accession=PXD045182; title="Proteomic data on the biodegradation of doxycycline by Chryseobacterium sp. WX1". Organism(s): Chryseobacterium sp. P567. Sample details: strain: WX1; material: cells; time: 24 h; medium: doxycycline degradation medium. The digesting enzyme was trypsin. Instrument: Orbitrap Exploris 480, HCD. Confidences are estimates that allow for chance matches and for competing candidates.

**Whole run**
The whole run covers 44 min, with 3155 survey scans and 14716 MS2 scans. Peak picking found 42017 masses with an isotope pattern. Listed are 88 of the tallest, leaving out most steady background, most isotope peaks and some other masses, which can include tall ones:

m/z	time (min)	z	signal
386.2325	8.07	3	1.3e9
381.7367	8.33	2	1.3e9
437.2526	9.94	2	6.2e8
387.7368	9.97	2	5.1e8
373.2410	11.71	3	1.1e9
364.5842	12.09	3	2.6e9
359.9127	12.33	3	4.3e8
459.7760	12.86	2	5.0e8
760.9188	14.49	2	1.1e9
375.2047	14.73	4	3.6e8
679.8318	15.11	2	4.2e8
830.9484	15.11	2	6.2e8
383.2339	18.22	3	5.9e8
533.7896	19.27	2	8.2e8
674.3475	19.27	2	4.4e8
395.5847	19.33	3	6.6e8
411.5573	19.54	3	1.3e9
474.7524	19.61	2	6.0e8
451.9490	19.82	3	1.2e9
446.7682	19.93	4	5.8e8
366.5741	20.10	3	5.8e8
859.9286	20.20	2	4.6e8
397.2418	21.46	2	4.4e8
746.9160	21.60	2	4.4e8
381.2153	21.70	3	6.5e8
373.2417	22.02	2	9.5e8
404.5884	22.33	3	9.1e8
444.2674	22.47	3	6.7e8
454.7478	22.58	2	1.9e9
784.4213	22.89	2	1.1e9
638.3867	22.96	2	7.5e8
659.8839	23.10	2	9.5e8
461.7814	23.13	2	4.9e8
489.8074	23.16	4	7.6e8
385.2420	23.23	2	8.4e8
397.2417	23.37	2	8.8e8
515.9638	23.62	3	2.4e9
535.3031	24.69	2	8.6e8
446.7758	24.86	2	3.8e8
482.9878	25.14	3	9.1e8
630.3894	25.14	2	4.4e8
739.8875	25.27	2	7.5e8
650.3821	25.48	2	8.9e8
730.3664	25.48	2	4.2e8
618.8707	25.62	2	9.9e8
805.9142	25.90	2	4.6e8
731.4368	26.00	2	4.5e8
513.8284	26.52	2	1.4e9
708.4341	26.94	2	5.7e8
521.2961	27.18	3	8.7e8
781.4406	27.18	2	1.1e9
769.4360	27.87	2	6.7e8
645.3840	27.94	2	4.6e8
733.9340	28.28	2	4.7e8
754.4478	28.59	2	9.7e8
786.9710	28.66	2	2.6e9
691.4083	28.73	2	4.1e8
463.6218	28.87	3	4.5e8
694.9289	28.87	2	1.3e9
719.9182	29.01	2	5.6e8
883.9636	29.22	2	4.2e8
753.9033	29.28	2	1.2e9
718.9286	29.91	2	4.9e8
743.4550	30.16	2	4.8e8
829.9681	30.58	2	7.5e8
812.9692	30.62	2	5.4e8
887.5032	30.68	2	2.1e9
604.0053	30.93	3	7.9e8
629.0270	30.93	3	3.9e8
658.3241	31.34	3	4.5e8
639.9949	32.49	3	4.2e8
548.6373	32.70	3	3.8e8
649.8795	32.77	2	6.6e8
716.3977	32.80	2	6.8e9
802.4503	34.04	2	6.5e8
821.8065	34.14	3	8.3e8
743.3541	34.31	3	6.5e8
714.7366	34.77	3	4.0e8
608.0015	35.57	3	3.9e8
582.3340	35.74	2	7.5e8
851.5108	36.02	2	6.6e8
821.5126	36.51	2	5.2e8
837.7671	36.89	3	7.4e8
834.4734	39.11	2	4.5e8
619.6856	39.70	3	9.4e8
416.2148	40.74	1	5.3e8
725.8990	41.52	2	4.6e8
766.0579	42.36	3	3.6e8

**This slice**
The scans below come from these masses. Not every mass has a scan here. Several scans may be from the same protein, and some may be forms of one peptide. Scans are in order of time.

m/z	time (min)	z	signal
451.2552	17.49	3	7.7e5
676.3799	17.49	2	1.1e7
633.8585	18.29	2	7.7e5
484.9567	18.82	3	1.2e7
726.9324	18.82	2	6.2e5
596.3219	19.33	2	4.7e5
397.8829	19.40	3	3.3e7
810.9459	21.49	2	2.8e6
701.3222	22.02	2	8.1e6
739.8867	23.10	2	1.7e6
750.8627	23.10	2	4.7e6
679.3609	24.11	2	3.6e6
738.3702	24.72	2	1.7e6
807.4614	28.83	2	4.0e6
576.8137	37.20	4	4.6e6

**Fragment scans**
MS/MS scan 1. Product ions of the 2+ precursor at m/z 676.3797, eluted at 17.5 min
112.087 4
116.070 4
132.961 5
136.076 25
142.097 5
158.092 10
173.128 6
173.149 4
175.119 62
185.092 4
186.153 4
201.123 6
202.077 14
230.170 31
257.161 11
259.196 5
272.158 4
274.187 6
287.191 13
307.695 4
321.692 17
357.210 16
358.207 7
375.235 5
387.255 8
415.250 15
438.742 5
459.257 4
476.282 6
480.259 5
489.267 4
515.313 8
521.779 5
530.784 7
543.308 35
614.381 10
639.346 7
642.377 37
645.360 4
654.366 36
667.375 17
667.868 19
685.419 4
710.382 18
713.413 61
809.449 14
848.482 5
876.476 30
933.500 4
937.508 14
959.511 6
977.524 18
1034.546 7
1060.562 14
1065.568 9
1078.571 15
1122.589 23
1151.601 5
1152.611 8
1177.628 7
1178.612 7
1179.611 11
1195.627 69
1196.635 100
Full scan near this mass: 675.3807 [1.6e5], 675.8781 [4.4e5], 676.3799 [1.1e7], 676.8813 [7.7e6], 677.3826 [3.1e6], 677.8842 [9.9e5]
Peptide candidates: {"[TMT6plex]-GQQVAYTTVR": "high, 99%"}
Source protein: T9SS type A sorting domain-containing protein (EU348_13510, A0A411DP44, Chryseobacterium indologenes)
Fragment annotation:
112.087 4 imm(R-NH3)
116.070 4 ?
132.961 5 ?
136.076 25 imm(Y)
142.097 5 ?
158.092 10 y1-NH3+
173.128 6 internal-TV-CO
173.149 4 ?
175.119 62 y1+
185.092 4 ?
186.153 4 ?
201.123 6 internal-TV
202.077 14 ?
230.170 31 tag ion
257.161 11 y2-NH3+
259.196 5 a1+
272.158 4 ?
274.187 6 y2+
287.191 13 b1+
307.695 4 ?
321.692 17 ?
357.210 16 ?
358.207 7 y3-NH3+
375.235 5 y3+
387.255 8 a2+
415.250 15 b2+
438.742 5 ?
459.257 4 y4-NH3+
476.282 6 y4+
480.259 5 ?
489.267 4 ?
515.313 8 a3+
521.779 5 ?
530.784 7 ?
543.308 35 b3+
614.381 10 a4+
639.346 7 y5+
642.377 37 b4+
645.360 4 ?
654.366 36 ?
667.375 17 parent-H2O++
667.868 19 parent-NH3++
685.419 4 a5+
710.382 18 y6+
713.413 61 b5+
809.449 14 y7+
848.482 5 a6+
876.476 30 b6+
933.500 4 ?
937.508 14 y8+
959.511 6 b7-H2O+
977.524 18 b7+
1034.546 7 ?
1060.562 14 b8-H2O+
1065.568 9 y9+
1078.571 15 b8+
1122.589 23 ?
1151.601 5 ?
1152.611 8 ?
1177.628 7 ?
1178.612 7 ?
1179.611 11 ?
1195.627 69 ?
1196.635 100 ?

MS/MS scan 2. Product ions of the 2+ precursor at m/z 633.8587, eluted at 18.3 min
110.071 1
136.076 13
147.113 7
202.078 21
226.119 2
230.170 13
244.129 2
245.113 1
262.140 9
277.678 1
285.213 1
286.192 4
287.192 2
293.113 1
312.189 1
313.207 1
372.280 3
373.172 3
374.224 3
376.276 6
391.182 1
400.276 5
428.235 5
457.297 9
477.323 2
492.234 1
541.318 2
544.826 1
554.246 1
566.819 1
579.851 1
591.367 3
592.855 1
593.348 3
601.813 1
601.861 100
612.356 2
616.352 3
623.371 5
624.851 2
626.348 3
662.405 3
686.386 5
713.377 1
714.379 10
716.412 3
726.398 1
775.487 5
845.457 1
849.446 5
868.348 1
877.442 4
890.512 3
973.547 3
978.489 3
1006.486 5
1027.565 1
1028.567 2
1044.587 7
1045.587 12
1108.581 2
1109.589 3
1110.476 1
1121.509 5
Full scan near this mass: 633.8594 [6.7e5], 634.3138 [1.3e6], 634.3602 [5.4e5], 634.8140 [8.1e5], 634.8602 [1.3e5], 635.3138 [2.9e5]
Peptide candidates: {"[TMT6plex]-M[Oxidation]DLANTK[TMT6plex]": "fairly high, 90%"}
Source protein: Ribonuclease R (rnr, A0A411DS81, Chryseobacterium indologenes)
Fragment annotation:
110.071 1 ?
136.076 13 ?
147.113 7 ?
202.078 21 ?
226.119 2 ?
230.170 13 tag ion
244.129 2 ?
245.113 1 ?
262.140 9 ?
277.678 1 ?
285.213 1 ?
286.192 4 ?
287.192 2 ?
293.113 1 ?
312.189 1 ?
313.207 1 ?
372.280 3 ?
373.172 3 ?
374.224 3 ?
376.276 6 y1+
391.182 1 ?
400.276 5 ?
428.235 5 b2-CH4SO+
457.297 9 ?
477.323 2 y2+
492.234 1 b2+
541.318 2 b3-CH4SO+
544.826 1 ?
554.246 1 ?
566.819 1 ?
579.851 1 ?
591.367 3 y3+
592.855 1 ?
593.348 3 ?
601.813 1 ?
601.861 100 parent-CH4SO++
612.356 2 b4-CH4SO+
616.352 3 ?
623.371 5 ?
624.851 2 parent-H2O++
626.348 3 ?
662.405 3 y4+
686.386 5 ?
713.377 1 ?
714.379 10 ?
716.412 3 ?
726.398 1 b5-CH4SO+
775.487 5 y5+
845.457 1 ?
849.446 5 ?
868.348 1 ?
877.442 4 ?
890.512 3 y6+
973.547 3 ?
978.489 3 ?
1006.486 5 ?
1027.565 1 ?
1028.567 2 ?
1044.587 7 ?
1045.587 12 ?
1108.581 2 ?
1109.589 3 ?
1110.476 1 ?
1121.509 5 ?

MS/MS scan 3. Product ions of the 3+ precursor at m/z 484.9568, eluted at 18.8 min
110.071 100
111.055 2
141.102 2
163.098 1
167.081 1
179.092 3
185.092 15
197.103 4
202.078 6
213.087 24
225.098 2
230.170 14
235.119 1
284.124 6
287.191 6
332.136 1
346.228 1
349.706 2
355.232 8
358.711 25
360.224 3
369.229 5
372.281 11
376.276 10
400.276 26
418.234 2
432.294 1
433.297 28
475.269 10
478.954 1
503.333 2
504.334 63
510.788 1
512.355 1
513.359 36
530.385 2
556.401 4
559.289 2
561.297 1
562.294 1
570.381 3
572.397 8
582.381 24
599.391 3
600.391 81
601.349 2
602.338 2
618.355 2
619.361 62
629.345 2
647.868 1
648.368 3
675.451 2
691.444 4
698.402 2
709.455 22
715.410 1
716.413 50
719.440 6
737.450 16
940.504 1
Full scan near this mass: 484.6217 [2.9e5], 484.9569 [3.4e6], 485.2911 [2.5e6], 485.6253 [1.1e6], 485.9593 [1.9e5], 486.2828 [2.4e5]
Peptide candidates: {"[TMT6plex]-GIISHPDAGK[TMT6plex]": "high, 99%"}
Source protein: Peptide chain release factor 3 (prfC, A0A411DLG4, Chryseobacterium indologenes)
Fragment annotation:
110.071 100 imm(H)
111.055 2 ?
141.102 2 ?
163.098 1 ?
167.081 1 ?
179.092 3 ?
185.092 15 internal-PD-CO
197.103 4 internal-SH-CO
202.078 6 ?
213.087 24 internal-PD
225.098 2 internal-SH
230.170 14 tag ion
235.119 1 internal-HP
284.124 6 internal-PDA
287.191 6 b1+
332.136 1 ?
346.228 1 ?
349.706 2 y5-H2O++
355.232 8 ?
358.711 25 y5++
360.224 3 b5-H2O++
369.229 5 b5++
372.281 11 a2+
376.276 10 y1+
400.276 26 b2+
418.234 2 y6-H2O++
432.294 1 ?
433.297 28 y2+
475.269 10 b7++
478.954 1 parent-H2O+++
503.333 2 ?
504.334 63 y3+
510.788 1 b8++
512.355 1 ?
513.359 36 b3+
530.385 2 ?
556.401 4 ?
559.289 2 ?
561.297 1 ?
562.294 1 ?
570.381 3 ?
572.397 8 a4+
582.381 24 b4-H2O+
599.391 3 ?
600.391 81 b4+
601.349 2 y4-H2O+
602.338 2 y4-NH3+
618.355 2 ?
619.361 62 y4+
629.345 2 ?
647.868 1 ?
648.368 3 ?
675.451 2 ?
691.444 4 ?
698.402 2 y5-H2O+
709.455 22 a5+
715.410 1 ?
716.413 50 y5+
719.440 6 b5-H2O+
737.450 16 b5+
940.504 1 y7+

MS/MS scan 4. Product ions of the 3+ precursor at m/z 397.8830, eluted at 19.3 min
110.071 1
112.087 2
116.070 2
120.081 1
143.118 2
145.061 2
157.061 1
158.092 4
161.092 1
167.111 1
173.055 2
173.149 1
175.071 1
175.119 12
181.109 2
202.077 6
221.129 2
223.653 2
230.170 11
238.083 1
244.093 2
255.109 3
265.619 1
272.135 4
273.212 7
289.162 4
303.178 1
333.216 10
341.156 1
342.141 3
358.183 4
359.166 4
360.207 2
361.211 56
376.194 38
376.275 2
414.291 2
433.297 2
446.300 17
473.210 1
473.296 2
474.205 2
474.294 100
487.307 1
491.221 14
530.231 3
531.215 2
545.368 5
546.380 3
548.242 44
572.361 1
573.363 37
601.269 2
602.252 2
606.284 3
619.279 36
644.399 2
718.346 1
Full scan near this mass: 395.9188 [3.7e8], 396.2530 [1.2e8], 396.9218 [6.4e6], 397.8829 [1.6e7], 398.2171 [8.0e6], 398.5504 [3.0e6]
Peptide candidates: {"[TMT6plex]-MIVAGDSNR": "high, 99%"}
Source protein: T9SS type A sorting domain-containing protein (EU348_08875, A0A411DLN2, Chryseobacterium indologenes)
Fragment annotation:
110.071 1 ?
112.087 2 imm(R-NH3)
116.070 2 ?
120.081 1 ?
143.118 2 ?
145.061 2 internal-GD-CO
157.061 1 ?
158.092 4 y1-NH3+
161.092 1 ?
167.111 1 ?
173.055 2 internal-GD
173.149 1 ?
175.071 1 ?
175.119 12 y1+
181.109 2 ?
202.077 6 ?
221.129 2 ?
223.653 2 ?
230.170 11 tag ion
238.083 1 ?
244.093 2 internal-AGD
255.109 3 ?
265.619 1 y5-H2O++
272.135 4 y2-NH3+
273.212 7 ?
289.162 4 y2+
303.178 1 ?
333.216 10 a1+
341.156 1 ?
342.141 3 ?
358.183 4 y3-H2O+
359.166 4 y3-NH3+
360.207 2 ?
361.211 56 b1+
376.194 38 y3+
376.275 2 ?
414.291 2 ?
433.297 2 ?
446.300 17 a2+
473.210 1 y4-H2O+
473.296 2 ?
474.205 2 ?
474.294 100 b2+
487.307 1 ?
491.221 14 y4+
530.231 3 y5-H2O+
531.215 2 y5-NH3+
545.368 5 a3+
546.380 3 ?
548.242 44 y5+
572.361 1 ?
573.363 37 b3+
601.269 2 y6-H2O+
602.252 2 y6-NH3+
606.284 3 ?
619.279 36 y6+
644.399 2 b4+
718.346 1 y7+

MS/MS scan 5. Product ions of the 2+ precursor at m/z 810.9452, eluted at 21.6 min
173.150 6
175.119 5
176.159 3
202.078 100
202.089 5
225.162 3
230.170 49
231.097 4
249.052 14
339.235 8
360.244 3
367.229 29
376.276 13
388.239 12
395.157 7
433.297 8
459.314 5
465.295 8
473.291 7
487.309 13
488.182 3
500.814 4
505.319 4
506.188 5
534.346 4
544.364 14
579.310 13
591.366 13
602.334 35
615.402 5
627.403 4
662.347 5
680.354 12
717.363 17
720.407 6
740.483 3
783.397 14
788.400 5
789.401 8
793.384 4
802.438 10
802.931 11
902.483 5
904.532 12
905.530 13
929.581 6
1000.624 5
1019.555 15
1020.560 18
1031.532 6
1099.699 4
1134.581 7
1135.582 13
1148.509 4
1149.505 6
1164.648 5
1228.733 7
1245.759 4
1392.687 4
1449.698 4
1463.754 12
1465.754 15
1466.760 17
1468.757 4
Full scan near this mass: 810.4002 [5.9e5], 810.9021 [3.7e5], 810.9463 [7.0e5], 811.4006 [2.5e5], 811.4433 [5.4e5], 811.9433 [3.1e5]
Peptide candidates: {"[TMT6plex]-GTVN[Deamidated]DAIEGTGK[TMT6plex]": "high, 99%"}
Source protein: Outer membrane protein beta-barrel domain-containing protein (EU348_13410, A0A411DP24, Chryseobacterium indologenes)
Fragment annotation:
173.150 6 ?
175.119 5 ?
176.159 3 ?
202.078 100 ?
202.089 5 ?
225.162 3 ?
230.170 49 tag ion
231.097 4 ?
249.052 14 ?
339.235 8 ?
360.244 3 a2+
367.229 29 ?
376.276 13 y1+
388.239 12 b2+
395.157 7 ?
433.297 8 y2+
459.314 5 a3+
465.295 8 ?
473.291 7 ?
487.309 13 b3+
488.182 3 ?
500.814 4 ?
505.319 4 ?
506.188 5 ?
534.346 4 y3+
544.364 14 ?
579.310 13 ?
591.366 13 y4+
602.334 35 b4+
615.402 5 ?
627.403 4 ?
662.347 5 ?
680.354 12 ?
717.363 17 b5+
720.407 6 y5+
740.483 3 ?
783.397 14 ?
788.400 5 b6+
789.401 8 ?
793.384 4 ?
802.438 10 parent-NH3++
802.931 11 ?
902.483 5 ?
904.532 12 y7+
905.530 13 y7+ iso1
929.581 6 ?
1000.624 5 ?
1019.555 15 y8+
1020.560 18 y8+ iso1
1031.532 6 ?
1099.699 4 ?
1134.581 7 y9+
1135.582 13 ?
1148.509 4 ?
1149.505 6 ?
1164.648 5 ?
1228.733 7 ?
1245.759 4 ?
1392.687 4 ?
1449.698 4 ?
1463.754 12 ?
1465.754 15 ?
1466.760 17 ?
1468.757 4 ?

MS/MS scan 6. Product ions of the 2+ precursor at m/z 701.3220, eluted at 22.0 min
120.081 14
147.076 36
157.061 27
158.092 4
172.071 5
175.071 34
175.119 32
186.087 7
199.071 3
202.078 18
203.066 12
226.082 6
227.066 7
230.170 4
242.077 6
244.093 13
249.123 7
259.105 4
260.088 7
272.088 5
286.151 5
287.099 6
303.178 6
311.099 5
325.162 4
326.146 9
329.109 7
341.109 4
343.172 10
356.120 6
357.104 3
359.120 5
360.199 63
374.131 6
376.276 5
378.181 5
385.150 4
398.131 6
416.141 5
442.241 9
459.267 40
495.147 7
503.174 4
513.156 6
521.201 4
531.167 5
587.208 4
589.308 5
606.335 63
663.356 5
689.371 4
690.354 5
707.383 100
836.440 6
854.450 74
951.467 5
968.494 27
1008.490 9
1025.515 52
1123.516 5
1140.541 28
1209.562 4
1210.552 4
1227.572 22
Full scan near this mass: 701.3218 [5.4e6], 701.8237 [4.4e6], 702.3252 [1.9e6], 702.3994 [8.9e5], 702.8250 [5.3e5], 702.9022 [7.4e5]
Peptide candidates: {"SSSDGNFTFVGQR": "high, 99%"}
Source protein: T9SS type A sorting domain-containing protein (EU348_13510, A0A411DP44, Chryseobacterium indologenes)
Fragment annotation:
120.081 14 imm(F)
147.076 36 a2+
157.061 27 b2-H2O+
158.092 4 y1-NH3+
172.071 5 internal-GN
175.071 34 b2+
175.119 32 y1+
186.087 7 internal-GQ
199.071 3 ?
202.078 18 ?
203.066 12 internal-SD
226.082 6 ?
227.066 7 ?
230.170 4 ?
242.077 6 internal-SDG-H2O
244.093 13 b3-H2O+
249.123 7 internal-FT
259.105 4 ?
260.088 7 internal-SDG
272.088 5 ?
286.151 5 y2-NH3+
287.099 6 internal-DGN
303.178 6 y2+
311.099 5 ?
325.162 4 ?
326.146 9 ?
329.109 7 ?
341.109 4 ?
343.172 10 y3-NH3+
356.120 6 ?
357.104 3 ?
359.120 5 b4-H2O+
360.199 63 y3+
374.131 6 internal-SDGN
376.276 5 ?
378.181 5 ?
385.150 4 ?
398.131 6 ?
416.141 5 b5-H2O+
442.241 9 y4-NH3+
459.267 40 y4+
495.147 7 ?
503.174 4 ?
513.156 6 ?
521.201 4 ?
531.167 5 b6-NH3+
587.208 4 ?
589.308 5 y5-NH3+
606.335 63 y5+
663.356 5 ?
689.371 4 y6-H2O+
690.354 5 y6-NH3+
707.383 100 y6+
836.440 6 y7-H2O+
854.450 74 y7+
951.467 5 y8-NH3+
968.494 27 y8+
1008.490 9 y9-NH3+
1025.515 52 y9+
1123.516 5 y10-NH3+
1140.541 28 y10+
1209.562 4 y11-H2O+
1210.552 4 y11-NH3+
1227.572 22 y11+

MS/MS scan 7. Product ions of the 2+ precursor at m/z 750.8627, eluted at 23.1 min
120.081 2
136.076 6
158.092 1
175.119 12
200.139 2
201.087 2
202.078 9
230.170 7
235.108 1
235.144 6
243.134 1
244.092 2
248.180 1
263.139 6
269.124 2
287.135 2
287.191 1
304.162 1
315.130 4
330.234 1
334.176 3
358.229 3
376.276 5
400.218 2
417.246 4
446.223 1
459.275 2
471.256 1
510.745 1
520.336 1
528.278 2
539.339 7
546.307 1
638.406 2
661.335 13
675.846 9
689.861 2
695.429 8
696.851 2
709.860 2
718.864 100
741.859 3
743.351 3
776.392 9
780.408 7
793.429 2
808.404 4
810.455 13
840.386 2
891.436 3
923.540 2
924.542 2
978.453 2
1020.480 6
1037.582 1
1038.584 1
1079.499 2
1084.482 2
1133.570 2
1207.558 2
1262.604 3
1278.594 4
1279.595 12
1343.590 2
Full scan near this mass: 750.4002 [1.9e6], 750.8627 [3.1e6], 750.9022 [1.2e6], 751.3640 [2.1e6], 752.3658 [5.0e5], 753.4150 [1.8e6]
Peptide candidates: {"[TMT6plex]-GATSDFM[Oxidation]EIER": "high, 99%"}
Source protein: Peptide chain release factor 3 (prfC, A0A411DLG4, Chryseobacterium indologenes)
Fragment annotation:
120.081 2 imm(F)
136.076 6 ?
158.092 1 y1-NH3+
175.119 12 y1+
200.139 2 ?
201.087 2 ?
202.078 9 ?
230.170 7 tag ion
235.108 1 ?
235.144 6 ?
243.134 1 ?
244.092 2 ?
248.180 1 ?
263.139 6 ?
269.124 2 ?
287.135 2 y2-NH3+
287.191 1 b1+
304.162 1 y2+
315.130 4 ?
330.234 1 a2+
334.176 3 ?
358.229 3 b2+
376.276 5 ?
400.218 2 y3-NH3+
417.246 4 y3+
446.223 1 ?
459.275 2 b3+
471.256 1 ?
510.745 1 ?
520.336 1 ?
528.278 2 y4-H2O+
539.339 7 ?
546.307 1 b4+
638.406 2 ?
661.335 13 b5+
675.846 9 ?
689.861 2 ?
695.429 8 ?
696.851 2 ?
709.860 2 ?
718.864 100 parent-CH4SO++
741.859 3 parent-H2O++
743.351 3 ?
776.392 9 y6-CH4SO+
780.408 7 a6+
793.429 2 ?
808.404 4 b6+
810.455 13 ?
840.386 2 y6+
891.436 3 b7-CH4SO+
923.540 2 ?
924.542 2 ?
978.453 2 y8-CH4SO+
1020.480 6 b8-CH4SO+
1037.582 1 ?
1038.584 1 ?
1079.499 2 y9-CH4SO+
1084.482 2 b8+
1133.570 2 b9-CH4SO+
1207.558 2 ?
1262.604 3 b10-CH4SO+
1278.594 4 ?
1279.595 12 ?
1343.590 2 ?

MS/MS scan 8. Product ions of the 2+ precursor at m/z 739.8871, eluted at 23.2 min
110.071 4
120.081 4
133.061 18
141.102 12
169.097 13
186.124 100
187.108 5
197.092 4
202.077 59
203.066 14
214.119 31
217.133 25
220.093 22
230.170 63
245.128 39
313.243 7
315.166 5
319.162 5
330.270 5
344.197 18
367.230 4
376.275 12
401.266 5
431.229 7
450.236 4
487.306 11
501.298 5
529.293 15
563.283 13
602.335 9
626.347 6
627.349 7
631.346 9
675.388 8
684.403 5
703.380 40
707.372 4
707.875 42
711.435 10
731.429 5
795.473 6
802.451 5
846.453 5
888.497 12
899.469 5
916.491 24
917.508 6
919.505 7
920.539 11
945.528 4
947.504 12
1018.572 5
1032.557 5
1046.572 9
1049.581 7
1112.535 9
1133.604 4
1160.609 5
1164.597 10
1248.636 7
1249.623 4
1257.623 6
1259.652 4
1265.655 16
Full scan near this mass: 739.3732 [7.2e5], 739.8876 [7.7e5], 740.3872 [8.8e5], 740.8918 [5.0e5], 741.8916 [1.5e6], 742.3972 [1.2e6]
Peptide candidates: none found

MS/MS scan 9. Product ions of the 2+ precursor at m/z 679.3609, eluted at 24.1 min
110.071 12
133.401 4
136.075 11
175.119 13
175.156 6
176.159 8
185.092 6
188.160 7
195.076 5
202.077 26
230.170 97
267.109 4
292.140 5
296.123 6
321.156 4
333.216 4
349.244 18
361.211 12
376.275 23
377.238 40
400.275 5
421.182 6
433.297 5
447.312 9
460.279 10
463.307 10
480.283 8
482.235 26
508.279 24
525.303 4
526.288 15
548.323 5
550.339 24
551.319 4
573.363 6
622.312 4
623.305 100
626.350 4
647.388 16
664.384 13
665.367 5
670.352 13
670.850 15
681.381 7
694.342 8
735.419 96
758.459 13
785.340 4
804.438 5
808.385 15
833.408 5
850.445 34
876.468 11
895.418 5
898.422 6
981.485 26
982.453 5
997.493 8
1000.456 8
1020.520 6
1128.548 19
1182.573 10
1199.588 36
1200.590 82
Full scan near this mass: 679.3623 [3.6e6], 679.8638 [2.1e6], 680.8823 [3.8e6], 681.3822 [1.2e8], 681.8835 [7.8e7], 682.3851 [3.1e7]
Peptide candidates: {"[TMT6plex]-FMN[Deamidated]ANSSK[TMT6plex]": "high, 99%"}
Source protein: Ribonuclease R (rnr, A0A411DS81, Chryseobacterium indologenes)
Fragment annotation:
110.071 12 ?
133.401 4 ?
136.075 11 ?
175.119 13 ?
175.156 6 ?
176.159 8 ?
185.092 6 ?
188.160 7 ?
195.076 5 ?
202.077 26 ?
230.170 97 tag ion
267.109 4 ?
292.140 5 ?
296.123 6 ?
321.156 4 ?
333.216 4 ?
349.244 18 a1+
361.211 12 ?
376.275 23 y1+
377.238 40 b1+
400.275 5 ?
421.182 6 ?
433.297 5 ?
447.312 9 ?
460.279 10 ?
463.307 10 y2+
480.283 8 a2+
482.235 26 ?
508.279 24 b2+
525.303 4 ?
526.288 15 ?
548.323 5 ?
550.339 24 y3+
551.319 4 ?
573.363 6 ?
622.312 4 ?
623.305 100 b3+
626.350 4 ?
647.388 16 ?
664.384 13 y4+
665.367 5 ?
670.352 13 parent-H2O++
670.850 15 parent-NH3++
681.381 7 ?
694.342 8 b4+
735.419 96 y5+
758.459 13 ?
785.340 4 ?
804.438 5 ?
808.385 15 b5+
833.408 5 ?
850.445 34 y6+
876.468 11 ?
895.418 5 b6+
898.422 6 ?
981.485 26 y7+
982.453 5 b7+
997.493 8 ?
1000.456 8 ?
1020.520 6 ?
1128.548 19 ?
1182.573 10 ?
1199.588 36 ?
1200.590 82 ?

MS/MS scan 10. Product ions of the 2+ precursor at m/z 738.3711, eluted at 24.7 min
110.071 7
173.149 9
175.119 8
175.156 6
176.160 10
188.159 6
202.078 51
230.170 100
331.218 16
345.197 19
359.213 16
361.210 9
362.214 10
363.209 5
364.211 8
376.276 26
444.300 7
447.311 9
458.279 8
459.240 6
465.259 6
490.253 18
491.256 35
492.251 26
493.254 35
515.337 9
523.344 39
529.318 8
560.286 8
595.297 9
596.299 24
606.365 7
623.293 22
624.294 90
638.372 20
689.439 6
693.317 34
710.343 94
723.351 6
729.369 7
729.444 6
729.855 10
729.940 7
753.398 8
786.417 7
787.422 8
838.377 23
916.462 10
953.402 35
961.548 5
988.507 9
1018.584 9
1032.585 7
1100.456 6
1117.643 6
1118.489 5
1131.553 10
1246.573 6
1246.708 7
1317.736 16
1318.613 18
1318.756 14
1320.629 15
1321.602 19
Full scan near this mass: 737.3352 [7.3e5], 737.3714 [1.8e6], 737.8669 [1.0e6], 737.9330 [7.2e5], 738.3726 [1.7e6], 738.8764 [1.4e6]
Peptide candidates: {"[TMT6plex]-DNTYN[Deamidated]DFK[TMT6plex]": "high, 99%"}
Source protein: Outer membrane protein beta-barrel domain-containing protein (EU348_13410, A0A411DP24, Chryseobacterium indologenes)
Fragment annotation:
110.071 7 ?
173.149 9 ?
175.119 8 ?
175.156 6 ?
176.160 10 ?
188.159 6 ?
202.078 51 ?
230.170 100 tag ion
331.218 16 ?
345.197 19 b1+
359.213 16 ?
361.210 9 ?
362.214 10 ?
363.209 5 ?
364.211 8 ?
376.276 26 y1+
444.300 7 ?
447.311 9 ?
458.279 8 ?
459.240 6 b2+
465.259 6 ?
490.253 18 ?
491.256 35 ?
492.251 26 ?
493.254 35 ?
515.337 9 ?
523.344 39 y2+
529.318 8 ?
560.286 8 b3+
595.297 9 ?
596.299 24 ?
606.365 7 ?
623.293 22 ?
624.294 90 ?
638.372 20 y3+
689.439 6 ?
693.317 34 ?
710.343 94 ?
723.351 6 b4+
729.369 7 parent-H2O++
729.444 6 ?
729.855 10 parent-NH3++
729.940 7 ?
753.398 8 y4+
786.417 7 ?
787.422 8 ?
838.377 23 b5+
916.462 10 y5+
953.402 35 b6+
961.548 5 ?
988.507 9 ?
1018.584 9 ?
1032.585 7 ?
1100.456 6 ?
1117.643 6 ?
1118.489 5 ?
1131.553 10 y7+
1246.573 6 ?
1246.708 7 ?
1317.736 16 ?
1318.613 18 ?
1318.756 14 ?
1320.629 15 ?
1321.602 19 ?

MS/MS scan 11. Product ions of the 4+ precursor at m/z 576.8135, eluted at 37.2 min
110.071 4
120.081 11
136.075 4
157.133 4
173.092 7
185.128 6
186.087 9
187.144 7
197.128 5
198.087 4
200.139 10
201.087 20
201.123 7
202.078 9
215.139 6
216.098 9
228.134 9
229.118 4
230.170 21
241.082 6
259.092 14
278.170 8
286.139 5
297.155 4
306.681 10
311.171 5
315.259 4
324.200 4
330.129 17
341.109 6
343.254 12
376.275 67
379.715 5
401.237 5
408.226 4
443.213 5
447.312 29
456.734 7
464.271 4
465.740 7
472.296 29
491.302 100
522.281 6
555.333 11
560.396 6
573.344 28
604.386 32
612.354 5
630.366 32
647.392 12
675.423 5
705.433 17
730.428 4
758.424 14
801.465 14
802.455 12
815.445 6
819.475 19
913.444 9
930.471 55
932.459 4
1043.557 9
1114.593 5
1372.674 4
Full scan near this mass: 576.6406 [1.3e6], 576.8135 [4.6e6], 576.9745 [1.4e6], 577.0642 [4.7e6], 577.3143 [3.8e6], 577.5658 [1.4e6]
Peptide candidates: {"[TMT6plex]-IETGQGDLAEEINTLDK[TMT6plex]": "high, 99%"}
Source protein: Ribonuclease R (rnr, A0A411DS81, Chryseobacterium indologenes)
Fragment annotation:
110.071 4 ?
120.081 11 ?
136.075 4 ?
157.133 4 internal-LA-CO
173.092 7 internal-AE-CO
185.128 6 internal-LA
186.087 9 internal-GQ
187.144 7 internal-TL-CO
197.128 5 internal-TL-H2O
198.087 4 internal-NT-H2O
200.139 10 internal-IN-CO
201.087 20 internal-AE
201.123 7 internal-DL-CO
202.078 9 ?
215.139 6 internal-TL
216.098 9 internal-NT
228.134 9 internal-IN
229.118 4 internal-DL
230.170 21 tag ion
241.082 6 internal-EE-H2O
259.092 14 internal-EE
278.170 8 ?
286.139 5 internal-GDL
297.155 4 ?
306.681 10 ?
311.171 5 ?
315.259 4 a1+
324.200 4 ?
330.129 17 internal-AEE
341.109 6 ?
343.254 12 b1+
376.275 67 y1+
379.715 5 ?
401.237 5 y5-H2O++
408.226 4 ?
443.213 5 internal-LAEE
447.312 29 ?
456.734 7 ?
464.271 4 ?
465.740 7 ?
472.296 29 b2+
491.302 100 y2+
522.281 6 ?
555.333 11 b3-H2O+
560.396 6 ?
573.344 28 b3+
604.386 32 y3+
612.354 5 b4-H2O+
630.366 32 b4+
647.392 12 ?
675.423 5 ?
705.433 17 y4+
730.428 4 a5+
758.424 14 b5+
801.465 14 y5-H2O+
802.455 12 y5-NH3+
815.445 6 b6+
819.475 19 y5+
913.444 9 b7-NH3+
930.471 55 b7+
932.459 4 ?
1043.557 9 b8+
1114.593 5 b9+
1372.674 4 b11+

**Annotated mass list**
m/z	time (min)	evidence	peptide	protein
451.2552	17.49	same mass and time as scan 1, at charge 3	[TMT6plex]-GQQVAYTTVR	T9SS type A sorting domain-containing protein (A0A411DP44)
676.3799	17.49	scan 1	[TMT6plex]-GQQVAYTTVR	T9SS type A sorting domain-containing protein (A0A411DP44)
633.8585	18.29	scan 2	[TMT6plex]-M[Oxidation]DLANTK[TMT6plex]	rnr
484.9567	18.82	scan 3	[TMT6plex]-GIISHPDAGK[TMT6plex]	prfC
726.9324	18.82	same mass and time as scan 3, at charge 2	[TMT6plex]-GIISHPDAGK[TMT6plex]	prfC
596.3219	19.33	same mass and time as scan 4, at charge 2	[TMT6plex]-MIVAGDSNR	T9SS type A sorting domain-containing protein (A0A411DLN2)
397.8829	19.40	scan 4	[TMT6plex]-MIVAGDSNR	T9SS type A sorting domain-containing protein (A0A411DLN2)
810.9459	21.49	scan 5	[TMT6plex]-GTVN[Deamidated]DAIEGTGK[TMT6plex]	Outer membrane protein beta-barrel domain-containing protein (A0A411DP24)
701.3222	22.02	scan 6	SSSDGNFTFVGQR	T9SS type A sorting domain-containing protein (A0A411DP44)
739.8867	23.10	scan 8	no label	-
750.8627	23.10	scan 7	[TMT6plex]-GATSDFM[Oxidation]EIER	prfC
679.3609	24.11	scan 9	[TMT6plex]-FMN[Deamidated]ANSSK[TMT6plex]	rnr
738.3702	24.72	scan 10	[TMT6plex]-DNTYN[Deamidated]DFK[TMT6plex]	Outer membrane protein beta-barrel domain-containing protein (A0A411DP24)
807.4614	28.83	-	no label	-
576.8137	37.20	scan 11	[TMT6plex]-IETGQGDLAEEINTLDK[TMT6plex]	rnr

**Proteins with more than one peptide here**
- Scans 1 and 6: 2 peptides of T9SS type A sorting domain-containing protein (EU348_13510, A0A411DP44, Chryseobacterium indologenes). These scans cover residues 399-408 and 552-564 of its 692 residues.
- Scans 2, 9 and 11: 3 peptides of Ribonuclease R (rnr, A0A411DS81, Chryseobacterium indologenes). These scans cover residues 26-33, 392-408 and 510-516 of its 683 residues.
- Scans 3 and 7: 2 peptides of Peptide chain release factor 3 (prfC, A0A411DLG4, Chryseobacterium indologenes). These scans cover residues 15-24 and 52-62 of its 531 residues.
- Scans 5 and 10: 2 peptides of Outer membrane protein beta-barrel domain-containing protein (EU348_13410, A0A411DP24, Chryseobacterium indologenes). These scans cover residues 42-53 and 131-138 of its 203 residues.